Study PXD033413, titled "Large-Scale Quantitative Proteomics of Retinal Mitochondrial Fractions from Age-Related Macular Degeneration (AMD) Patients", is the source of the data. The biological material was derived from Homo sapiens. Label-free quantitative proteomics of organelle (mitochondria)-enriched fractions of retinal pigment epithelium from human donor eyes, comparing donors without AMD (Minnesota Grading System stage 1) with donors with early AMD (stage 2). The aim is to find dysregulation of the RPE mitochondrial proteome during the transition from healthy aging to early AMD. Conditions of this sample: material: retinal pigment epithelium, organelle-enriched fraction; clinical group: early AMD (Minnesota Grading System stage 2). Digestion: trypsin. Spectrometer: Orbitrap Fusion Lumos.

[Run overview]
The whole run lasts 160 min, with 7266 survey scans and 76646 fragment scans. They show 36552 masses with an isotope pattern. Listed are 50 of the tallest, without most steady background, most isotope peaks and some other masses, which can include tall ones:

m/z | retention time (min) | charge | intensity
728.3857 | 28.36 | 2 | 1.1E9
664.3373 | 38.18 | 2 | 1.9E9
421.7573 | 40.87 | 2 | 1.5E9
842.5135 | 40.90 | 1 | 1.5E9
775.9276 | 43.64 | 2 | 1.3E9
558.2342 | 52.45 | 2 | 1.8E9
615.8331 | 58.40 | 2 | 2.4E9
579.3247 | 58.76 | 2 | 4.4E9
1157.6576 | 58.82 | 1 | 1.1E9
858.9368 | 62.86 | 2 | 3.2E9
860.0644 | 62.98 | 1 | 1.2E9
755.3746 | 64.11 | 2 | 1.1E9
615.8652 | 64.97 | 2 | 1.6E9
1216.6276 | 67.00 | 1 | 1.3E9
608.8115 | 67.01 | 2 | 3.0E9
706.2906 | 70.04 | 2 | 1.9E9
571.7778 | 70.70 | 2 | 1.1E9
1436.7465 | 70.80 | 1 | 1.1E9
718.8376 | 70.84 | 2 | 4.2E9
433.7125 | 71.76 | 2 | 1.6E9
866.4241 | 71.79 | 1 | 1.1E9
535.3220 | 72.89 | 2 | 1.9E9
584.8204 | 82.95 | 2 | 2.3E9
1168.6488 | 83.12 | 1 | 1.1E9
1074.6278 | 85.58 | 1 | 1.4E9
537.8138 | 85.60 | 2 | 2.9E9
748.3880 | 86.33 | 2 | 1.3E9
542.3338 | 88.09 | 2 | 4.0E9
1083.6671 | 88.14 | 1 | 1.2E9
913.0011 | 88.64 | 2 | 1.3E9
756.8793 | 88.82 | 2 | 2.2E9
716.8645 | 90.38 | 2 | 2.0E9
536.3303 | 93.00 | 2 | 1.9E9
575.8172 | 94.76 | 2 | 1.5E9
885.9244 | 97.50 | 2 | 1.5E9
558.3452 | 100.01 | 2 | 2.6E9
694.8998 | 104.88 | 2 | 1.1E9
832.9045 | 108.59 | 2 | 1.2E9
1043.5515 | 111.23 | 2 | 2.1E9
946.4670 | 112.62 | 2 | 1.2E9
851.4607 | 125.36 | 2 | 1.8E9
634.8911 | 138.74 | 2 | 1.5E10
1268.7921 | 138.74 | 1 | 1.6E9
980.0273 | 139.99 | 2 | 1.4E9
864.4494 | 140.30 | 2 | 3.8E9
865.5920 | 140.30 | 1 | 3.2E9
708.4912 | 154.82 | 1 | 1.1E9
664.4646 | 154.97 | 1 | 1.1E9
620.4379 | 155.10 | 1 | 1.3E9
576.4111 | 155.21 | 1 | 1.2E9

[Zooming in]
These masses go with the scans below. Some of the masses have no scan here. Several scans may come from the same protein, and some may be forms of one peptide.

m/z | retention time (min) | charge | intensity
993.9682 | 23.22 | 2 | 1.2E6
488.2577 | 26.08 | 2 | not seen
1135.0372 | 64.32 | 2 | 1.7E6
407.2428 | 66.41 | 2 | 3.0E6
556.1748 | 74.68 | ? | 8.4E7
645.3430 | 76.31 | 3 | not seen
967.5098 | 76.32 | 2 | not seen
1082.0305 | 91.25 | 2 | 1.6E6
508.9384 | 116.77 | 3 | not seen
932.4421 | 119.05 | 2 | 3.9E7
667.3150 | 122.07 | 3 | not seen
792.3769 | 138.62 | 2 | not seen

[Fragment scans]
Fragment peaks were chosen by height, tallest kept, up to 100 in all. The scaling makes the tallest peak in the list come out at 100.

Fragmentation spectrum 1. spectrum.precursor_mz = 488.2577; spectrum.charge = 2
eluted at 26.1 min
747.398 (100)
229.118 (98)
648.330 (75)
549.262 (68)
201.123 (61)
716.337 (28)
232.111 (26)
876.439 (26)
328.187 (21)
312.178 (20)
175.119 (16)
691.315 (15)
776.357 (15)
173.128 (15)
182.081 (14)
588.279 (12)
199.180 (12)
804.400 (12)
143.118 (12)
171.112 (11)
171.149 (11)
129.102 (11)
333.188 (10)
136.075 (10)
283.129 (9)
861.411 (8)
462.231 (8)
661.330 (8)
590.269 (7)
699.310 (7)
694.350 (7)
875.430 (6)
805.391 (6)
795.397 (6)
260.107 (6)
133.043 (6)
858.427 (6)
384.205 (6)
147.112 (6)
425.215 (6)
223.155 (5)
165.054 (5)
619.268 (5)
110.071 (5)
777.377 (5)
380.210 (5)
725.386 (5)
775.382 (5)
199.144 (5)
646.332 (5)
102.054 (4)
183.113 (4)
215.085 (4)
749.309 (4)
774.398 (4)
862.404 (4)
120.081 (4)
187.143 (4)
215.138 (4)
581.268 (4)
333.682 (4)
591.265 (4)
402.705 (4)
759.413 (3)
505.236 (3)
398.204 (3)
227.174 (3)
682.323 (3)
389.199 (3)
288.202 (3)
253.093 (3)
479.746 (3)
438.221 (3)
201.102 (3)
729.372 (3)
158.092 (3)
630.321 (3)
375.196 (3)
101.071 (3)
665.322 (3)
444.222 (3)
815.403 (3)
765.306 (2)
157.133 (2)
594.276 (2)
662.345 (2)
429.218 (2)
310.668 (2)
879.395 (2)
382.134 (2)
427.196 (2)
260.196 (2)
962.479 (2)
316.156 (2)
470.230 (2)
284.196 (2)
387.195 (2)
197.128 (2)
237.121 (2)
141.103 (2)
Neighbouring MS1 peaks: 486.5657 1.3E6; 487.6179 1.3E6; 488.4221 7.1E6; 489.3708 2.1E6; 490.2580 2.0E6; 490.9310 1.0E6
Proposed sequence: VEVVSEASR
Match confidence: 99%
Protein: Oxysterol-binding protein-related protein 1 (OSBPL1A, Q9BXW6)
Labelled peaks: y(1)+ at 175.119; y(3)+ at 333.188; y(4)+ at 462.231; y(5)+ at 549.262; y(6)+ at 648.330; y(7)+ at 747.398; y(8)+ at 876.439; b(2)+ at 229.118; b(3)+ at 328.187; y(1)-NH3+ at 158.092; y(4)-H2O+ at 444.222; y(6)-H2O+ at 630.321; y(8)-H2O+ at 858.427; a(2)+ at 201.123; prec-NH3++ at 479.746; internal VV-CO at 171.149; internal VV at 199.144; imm E at 102.054

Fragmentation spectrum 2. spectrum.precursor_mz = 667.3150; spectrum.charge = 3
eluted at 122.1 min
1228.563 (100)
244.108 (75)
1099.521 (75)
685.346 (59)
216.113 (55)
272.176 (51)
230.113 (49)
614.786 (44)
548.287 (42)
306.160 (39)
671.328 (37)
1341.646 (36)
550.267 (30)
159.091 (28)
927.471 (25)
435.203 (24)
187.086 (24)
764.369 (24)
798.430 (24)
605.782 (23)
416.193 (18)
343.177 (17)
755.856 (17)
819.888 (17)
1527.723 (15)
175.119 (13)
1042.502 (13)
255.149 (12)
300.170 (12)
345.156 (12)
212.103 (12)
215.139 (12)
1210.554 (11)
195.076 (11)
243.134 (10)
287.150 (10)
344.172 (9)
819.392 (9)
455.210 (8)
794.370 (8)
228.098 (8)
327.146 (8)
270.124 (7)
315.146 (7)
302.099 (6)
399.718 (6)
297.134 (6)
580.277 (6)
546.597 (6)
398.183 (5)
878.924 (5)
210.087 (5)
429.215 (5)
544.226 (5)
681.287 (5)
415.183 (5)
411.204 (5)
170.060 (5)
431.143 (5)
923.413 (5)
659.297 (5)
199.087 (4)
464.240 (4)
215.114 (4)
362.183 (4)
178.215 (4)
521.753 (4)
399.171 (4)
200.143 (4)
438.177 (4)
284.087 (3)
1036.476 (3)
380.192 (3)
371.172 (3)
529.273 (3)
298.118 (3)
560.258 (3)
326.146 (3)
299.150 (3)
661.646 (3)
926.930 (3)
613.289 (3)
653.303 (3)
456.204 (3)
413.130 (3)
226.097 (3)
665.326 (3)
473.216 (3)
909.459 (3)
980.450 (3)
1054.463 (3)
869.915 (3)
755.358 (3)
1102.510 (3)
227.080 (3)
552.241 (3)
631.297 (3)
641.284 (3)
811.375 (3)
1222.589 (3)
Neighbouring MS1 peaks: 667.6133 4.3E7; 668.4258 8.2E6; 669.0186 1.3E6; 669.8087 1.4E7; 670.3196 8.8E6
Proposed sequence: GWTQWIEGDELHLEMR
Match confidence: 99%
Protein: Retinol-binding protein 1 (RBP1, P09455)
Labelled peaks: y(1)+ at 175.119; y(2)+ at 306.160; y(3)+ at 435.203; y(4)+ at 548.287; y(5)+ at 685.346; y(5)++ at 343.177; y(6)+ at 798.430; y(6)++ at 399.718; y(7)+ at 927.471; y(7)++ at 464.240; y(8)+ at 1042.502; y(8)++ at 521.753; y(9)+ at 1099.521; y(9)++ at 550.267; y(10)+ at 1228.563; y(10)++ at 614.786; y(11)+ at 1341.646; y(11)++ at 671.328; y(12)+ at 1527.723; y(12)++ at 764.369; y(14)++ at 878.924; b(2)+ at 244.108; b(3)+ at 345.156; b(4)+ at 473.216; b(5)+ at 659.297; y(7)-H2O+ at 909.459; y(10)-H2O+ at 1210.554; y(10)-H2O++ at 605.782; y(12)-NH3++ at 755.856; y(13)-H2O++ at 819.392; y(13)-NH3++ at 819.888; y(14)-H2O++ at 869.915; b(2)-H2O+ at 226.097; b(3)-H2O+ at 327.146; b(5)-H2O+ at 641.284; b(6)-NH3+ at 755.358; a(2)+ at 216.113; a(5)+ at 631.297; prec-NH3+++ at 661.646; internal TQ-H2O at 212.103; internal IE-CO at 215.139; internal TQ at 230.113; internal IE at 243.134; internal WI-CO at 272.176; internal EGD-H2O at 284.087; internal QW-CO at 287.150; internal WI at 300.170; internal EGD at 302.099; internal QW at 315.146; internal ELH-H2O at 362.183; internal ELH at 380.192; internal WTQ-H2O at 398.183; internal WIE-H2O at 411.204; internal IEGD at 415.183; internal WTQ at 416.193; internal WIE at 429.215; internal EGDE at 431.143; internal TQWI at 529.273; imm W at 159.091

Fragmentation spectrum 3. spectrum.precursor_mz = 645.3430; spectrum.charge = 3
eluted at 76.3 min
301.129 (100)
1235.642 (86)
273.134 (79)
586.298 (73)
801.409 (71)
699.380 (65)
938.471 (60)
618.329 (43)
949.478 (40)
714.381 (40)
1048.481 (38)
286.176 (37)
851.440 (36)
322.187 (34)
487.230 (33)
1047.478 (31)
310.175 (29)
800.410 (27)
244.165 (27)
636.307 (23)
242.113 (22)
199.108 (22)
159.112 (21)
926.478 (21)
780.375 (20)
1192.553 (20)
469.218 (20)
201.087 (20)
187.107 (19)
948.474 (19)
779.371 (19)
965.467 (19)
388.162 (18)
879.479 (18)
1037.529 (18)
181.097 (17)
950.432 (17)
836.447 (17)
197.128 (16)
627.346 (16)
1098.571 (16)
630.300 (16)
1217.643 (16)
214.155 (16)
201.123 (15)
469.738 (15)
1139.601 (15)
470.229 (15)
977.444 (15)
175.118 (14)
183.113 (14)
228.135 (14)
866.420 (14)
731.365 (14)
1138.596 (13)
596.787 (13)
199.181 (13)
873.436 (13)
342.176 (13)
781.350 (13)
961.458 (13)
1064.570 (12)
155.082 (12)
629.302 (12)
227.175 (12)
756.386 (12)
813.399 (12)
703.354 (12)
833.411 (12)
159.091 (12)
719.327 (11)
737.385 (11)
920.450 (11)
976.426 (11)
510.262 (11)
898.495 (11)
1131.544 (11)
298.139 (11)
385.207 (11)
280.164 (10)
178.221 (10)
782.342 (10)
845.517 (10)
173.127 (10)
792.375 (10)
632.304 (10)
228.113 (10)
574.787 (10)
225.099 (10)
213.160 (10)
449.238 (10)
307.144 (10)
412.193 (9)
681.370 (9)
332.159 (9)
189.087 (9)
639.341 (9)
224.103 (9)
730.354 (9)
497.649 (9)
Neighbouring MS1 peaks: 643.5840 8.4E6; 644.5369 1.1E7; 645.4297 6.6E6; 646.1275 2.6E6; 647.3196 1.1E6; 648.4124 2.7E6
Proposed sequence: HYSVVLPTVSHSGFLYK
Match confidence: 99%
Protein: Arf-GAP with Rho-GAP domain, ANK repeat and PH domain-containing protein 1 (ARAP1, Q96P48)
Labelled peaks: y(2)+ at 310.175; y(5)+ at 627.346; y(6)+ at 714.381; y(7)+ at 851.440; y(8)+ at 938.471; y(8)++ at 469.738; y(9)+ at 1037.529; y(10)+ at 1138.596; y(11)+ at 1235.642; y(11)++ at 618.329; b(2)+ at 301.129; b(3)+ at 388.162; b(4)+ at 487.230; b(5)+ at 586.298; b(6)+ at 699.380; b(14)++ at 756.386; y(9)-H2O++ at 510.262; y(11)-H2O+ at 1217.643; b(4)-H2O+ at 469.218; b(6)-H2O+ at 681.370; b(8)-H2O+ at 879.479; a(2)+ at 273.134; prec-H2O+++ at 639.341; internal SV-CO at 159.112; internal TV-CO at 173.127; internal PT-H2O at 181.097; internal TV-H2O at 183.113; internal SV at 187.107; internal PT at 199.108; internal TV at 201.123; internal VL at 213.160; internal SH at 225.099; internal SVV at 286.176; internal PTVS at 385.207; internal YSVV at 449.238; y(10)+ M+1 at 1139.601

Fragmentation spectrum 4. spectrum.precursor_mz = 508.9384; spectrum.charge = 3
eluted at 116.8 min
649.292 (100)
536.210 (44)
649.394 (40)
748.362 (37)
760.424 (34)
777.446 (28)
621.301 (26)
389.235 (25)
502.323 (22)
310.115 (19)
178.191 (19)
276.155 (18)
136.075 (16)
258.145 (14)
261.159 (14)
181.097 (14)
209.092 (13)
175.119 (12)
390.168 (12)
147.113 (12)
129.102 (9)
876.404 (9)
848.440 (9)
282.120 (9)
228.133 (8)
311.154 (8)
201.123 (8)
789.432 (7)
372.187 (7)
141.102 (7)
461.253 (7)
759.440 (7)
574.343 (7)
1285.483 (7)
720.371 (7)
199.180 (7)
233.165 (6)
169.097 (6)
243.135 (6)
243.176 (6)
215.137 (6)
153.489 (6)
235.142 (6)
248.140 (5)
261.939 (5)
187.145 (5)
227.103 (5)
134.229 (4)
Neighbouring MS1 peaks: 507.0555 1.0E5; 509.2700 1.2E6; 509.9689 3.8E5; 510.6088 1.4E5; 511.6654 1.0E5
Proposed sequence: N(deam)GHPEIVQFLLEK
Match confidence: 95%
Protein: NAD-capped RNA hydrolase NUDT12 (NUDT12, Q9BQG2)
Labelled peaks: y(1)+ at 147.113; y(2)+ at 276.155; y(3)+ at 389.235; y(4)+ at 502.323; y(5)+ at 649.394; y(6)+ at 777.446; b(3)+ at 310.115; b(5)+ at 536.210; b(6)+ at 649.292; b(7)+ at 748.362; y(1)-H2O+ at 129.102; y(2)-H2O+ at 258.145; y(6)-H2O+ at 759.440; y(6)-NH3+ at 760.424; a(3)+ at 282.120; a(6)+ at 621.301; a(7)+ at 720.371; internal PE-H2O at 209.092; internal EI-CO at 215.137; internal PE at 227.103; internal VQ at 228.133; internal FL-CO at 233.165; internal EI at 243.135; internal FL at 261.159

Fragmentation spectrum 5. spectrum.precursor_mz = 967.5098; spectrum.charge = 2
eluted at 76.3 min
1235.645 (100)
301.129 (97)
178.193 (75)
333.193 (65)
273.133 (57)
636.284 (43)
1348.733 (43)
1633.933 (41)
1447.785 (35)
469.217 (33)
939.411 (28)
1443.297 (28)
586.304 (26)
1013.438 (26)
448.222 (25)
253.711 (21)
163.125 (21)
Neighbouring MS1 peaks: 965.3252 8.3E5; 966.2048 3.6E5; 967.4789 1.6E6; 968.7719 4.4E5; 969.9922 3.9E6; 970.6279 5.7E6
Same neutral mass as scan 3, in a different charge state and at about the same time. Recurring here: scan 3's b(2)+, b(5)+ and y(11)+.
Proposed sequence: HYSVVLPTVSHSGFLYK
Match confidence: 90%
Protein: Arf-GAP with Rho-GAP domain, ANK repeat and PH domain-containing protein 1 (ARAP1, Q96P48)
Labelled peaks: y(11)+ at 1235.645; y(12)+ at 1348.733; y(13)+ at 1447.785; b(2)+ at 301.129; b(5)+ at 586.304; b(4)-H2O+ at 469.217; a(2)+ at 273.133

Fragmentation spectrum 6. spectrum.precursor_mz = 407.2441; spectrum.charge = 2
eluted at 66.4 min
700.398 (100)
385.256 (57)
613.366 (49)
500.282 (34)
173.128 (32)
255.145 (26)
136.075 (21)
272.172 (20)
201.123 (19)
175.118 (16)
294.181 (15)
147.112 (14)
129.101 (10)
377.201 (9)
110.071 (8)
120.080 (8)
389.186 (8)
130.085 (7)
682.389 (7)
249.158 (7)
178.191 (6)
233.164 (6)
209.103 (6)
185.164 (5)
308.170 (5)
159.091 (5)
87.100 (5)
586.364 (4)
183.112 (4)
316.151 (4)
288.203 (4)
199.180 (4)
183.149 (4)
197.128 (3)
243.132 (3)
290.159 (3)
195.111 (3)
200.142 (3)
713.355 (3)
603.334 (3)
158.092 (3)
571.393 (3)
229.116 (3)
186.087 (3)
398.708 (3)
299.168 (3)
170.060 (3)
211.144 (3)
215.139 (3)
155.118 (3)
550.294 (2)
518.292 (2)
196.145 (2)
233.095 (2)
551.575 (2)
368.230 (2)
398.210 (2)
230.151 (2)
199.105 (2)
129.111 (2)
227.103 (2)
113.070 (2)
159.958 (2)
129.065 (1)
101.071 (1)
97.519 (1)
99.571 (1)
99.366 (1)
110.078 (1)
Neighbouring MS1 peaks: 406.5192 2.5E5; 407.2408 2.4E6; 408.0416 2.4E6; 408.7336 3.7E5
Proposed sequence: LSLPLDR
Match confidence: 60%
Close rivals: anything else (confidence 40%)
Protein: Bifunctional heparan sulfate N-deacetylase/N-sulfotransferase 1 (NDST1, P52848), if the peptide is right
Labelled peaks: y(1)+ at 175.118; y(4)+ at 500.282; y(5)+ at 613.366; y(6)+ at 700.398; b(2)+ at 201.123; y(1)-NH3+ at 158.092; y(6)-H2O+ at 682.389; b(2)-H2O+ at 183.112; a(2)+ at 173.128; internal LP-CO at 183.149; internal LP at 211.144; internal LD at 229.116

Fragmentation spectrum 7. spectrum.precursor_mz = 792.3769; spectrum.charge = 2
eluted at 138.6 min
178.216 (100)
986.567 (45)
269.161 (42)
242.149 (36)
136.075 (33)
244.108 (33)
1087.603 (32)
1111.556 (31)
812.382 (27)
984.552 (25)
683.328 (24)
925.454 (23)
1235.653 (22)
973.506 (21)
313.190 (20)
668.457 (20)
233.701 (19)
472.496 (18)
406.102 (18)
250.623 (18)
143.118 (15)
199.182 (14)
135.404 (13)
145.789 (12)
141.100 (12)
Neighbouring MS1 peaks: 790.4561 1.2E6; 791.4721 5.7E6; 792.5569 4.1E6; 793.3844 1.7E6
Compared with scan 2, the neutral mass is about 416.18 Da lighter. Shared peaks include that scan's b(2)+. Shifted by that mass: scan 2's y(5)+ to 269.161 (y(2)+ here), y(9)+ to 683.328 (y(6)+ here), y(10)+ to 812.382 (y(7)+ here), y(11)+ to 925.454 (y(8)+ here), y(12)+ to 1111.556 (y(9)+ here).
Proposed sequence: GWTQWIEGDELHL
Match confidence: 99%
Protein: Retinol-binding protein 1 (RBP1, P09455)
Labelled peaks: y(2)+ at 269.161; y(6)+ at 683.328; y(7)+ at 812.382; y(8)+ at 925.454; y(9)+ at 1111.556; b(2)+ at 244.108

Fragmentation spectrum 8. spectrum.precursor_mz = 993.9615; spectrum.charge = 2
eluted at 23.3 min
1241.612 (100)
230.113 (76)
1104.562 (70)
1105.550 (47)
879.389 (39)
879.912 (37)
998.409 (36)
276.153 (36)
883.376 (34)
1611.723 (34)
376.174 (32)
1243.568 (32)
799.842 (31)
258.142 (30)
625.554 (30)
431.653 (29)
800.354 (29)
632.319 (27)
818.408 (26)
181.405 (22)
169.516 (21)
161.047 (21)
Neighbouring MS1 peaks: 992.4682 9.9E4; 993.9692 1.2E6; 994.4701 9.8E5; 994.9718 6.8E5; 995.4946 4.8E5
Proposed sequence: TQEQC(cam)VHNETKNELEK
Match confidence: 90%
Protein: Dynamin-like GTPase OPA1, mitochondrial (OPA1, O60313)
Labelled peaks: y(2)+ at 276.153; y(5)+ at 632.319; y(9)+ at 1104.562; y(10)+ at 1241.612; b(2)+ at 230.113; b(7)+ at 883.376; b(13)++ at 799.842; y(2)-H2O+ at 258.142; y(13)-NH3+ at 1611.723

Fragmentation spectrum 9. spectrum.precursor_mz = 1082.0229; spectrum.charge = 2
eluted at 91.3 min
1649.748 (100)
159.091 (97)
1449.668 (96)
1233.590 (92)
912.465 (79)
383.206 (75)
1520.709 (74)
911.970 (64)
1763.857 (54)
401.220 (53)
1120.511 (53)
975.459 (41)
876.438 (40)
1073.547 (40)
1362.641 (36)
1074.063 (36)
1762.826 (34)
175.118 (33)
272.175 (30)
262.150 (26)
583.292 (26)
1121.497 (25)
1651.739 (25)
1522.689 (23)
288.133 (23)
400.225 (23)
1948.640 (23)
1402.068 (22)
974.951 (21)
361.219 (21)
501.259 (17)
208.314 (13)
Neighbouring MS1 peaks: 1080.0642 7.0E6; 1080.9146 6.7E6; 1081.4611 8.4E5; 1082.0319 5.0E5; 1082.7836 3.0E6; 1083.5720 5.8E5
Proposed sequence: LTWLEASEIEDEEEKVSR
Match confidence: 99%
Protein: Arf-GAP with Rho-GAP domain, ANK repeat and PH domain-containing protein 1 (ARAP1, Q96P48)
Labelled peaks: y(1)+ at 175.118; y(2)+ at 262.150; y(3)+ at 361.219; y(7)+ at 876.438; y(9)+ at 1120.511; y(10)+ at 1233.590; y(11)+ at 1362.641; y(12)+ at 1449.668; y(13)+ at 1520.709; y(14)+ at 1649.748; y(15)+ at 1762.826; y(16)++ at 974.951; b(3)+ at 401.220; b(3)-H2O+ at 383.206; internal TW at 288.133; imm W at 159.091; y(16)++ M+1 at 975.459

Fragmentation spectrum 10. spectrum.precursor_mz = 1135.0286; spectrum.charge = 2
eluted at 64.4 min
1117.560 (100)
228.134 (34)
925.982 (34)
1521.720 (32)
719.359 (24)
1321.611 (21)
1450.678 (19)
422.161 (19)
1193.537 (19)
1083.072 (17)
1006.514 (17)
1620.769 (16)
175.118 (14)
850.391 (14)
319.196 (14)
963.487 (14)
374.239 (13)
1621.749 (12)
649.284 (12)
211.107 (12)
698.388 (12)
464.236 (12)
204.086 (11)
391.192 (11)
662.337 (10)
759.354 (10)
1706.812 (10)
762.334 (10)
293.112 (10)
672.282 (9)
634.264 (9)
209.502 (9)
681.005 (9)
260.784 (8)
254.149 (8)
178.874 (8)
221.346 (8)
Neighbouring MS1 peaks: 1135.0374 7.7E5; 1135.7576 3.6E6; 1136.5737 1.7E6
Proposed sequence: VQYEEVAEKDDLMGVEDTAK
Match confidence: 99%
Protein: Vacuolar protein sorting-associated protein 52 homolog (VPS52, Q8N1B4)
Labelled peaks: y(3)+ at 319.196; y(6)+ at 662.337; y(7)+ at 719.359; y(8)+ at 850.391; y(9)+ at 963.487; y(11)+ at 1193.537; y(12)+ at 1321.611; y(13)+ at 1450.678; y(14)+ at 1521.720; y(15)+ at 1620.769; b(2)+ at 228.134; b(3)+ at 391.192; b(5)+ at 649.284; b(15)+ at 1706.812; b(2)-NH3+ at 211.107; internal YE at 293.112

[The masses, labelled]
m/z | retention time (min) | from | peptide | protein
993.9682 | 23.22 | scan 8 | TQEQC(cam)VHNETKNELEK | OPA1
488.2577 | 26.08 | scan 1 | VEVVSEASR | OSBPL1A
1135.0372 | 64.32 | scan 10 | VQYEEVAEKDDLMGVEDTAK | VPS52
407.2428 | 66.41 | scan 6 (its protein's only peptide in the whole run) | LSLPLDR (uncertain) | NDST1, if the peptide is right (rests on one peptide)
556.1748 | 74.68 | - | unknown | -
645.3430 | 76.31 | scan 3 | HYSVVLPTVSHSGFLYK | ARAP1
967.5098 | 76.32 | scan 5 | HYSVVLPTVSHSGFLYK | ARAP1
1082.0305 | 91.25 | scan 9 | LTWLEASEIEDEEEKVSR | ARAP1
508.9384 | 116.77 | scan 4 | N(deam)GHPEIVQFLLEK | NUDT12
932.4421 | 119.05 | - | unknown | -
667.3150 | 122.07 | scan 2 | GWTQWIEGDELHLEMR | RBP1
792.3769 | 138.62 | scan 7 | GWTQWIEGDELHL | RBP1

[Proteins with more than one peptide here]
- Scans 2 and 7: 2 peptides of Retinol-binding protein 1 (RBP1, P09455). These scans cover residues 106-121 of its 135 residues.
- Scans 3, 5 and 9: 2 peptides of Arf-GAP with Rho-GAP domain, ANK repeat and PH domain-containing protein 1 (ARAP1, Q96P48). These scans cover residues 736-752 and 1049-1066 of its 1450 residues.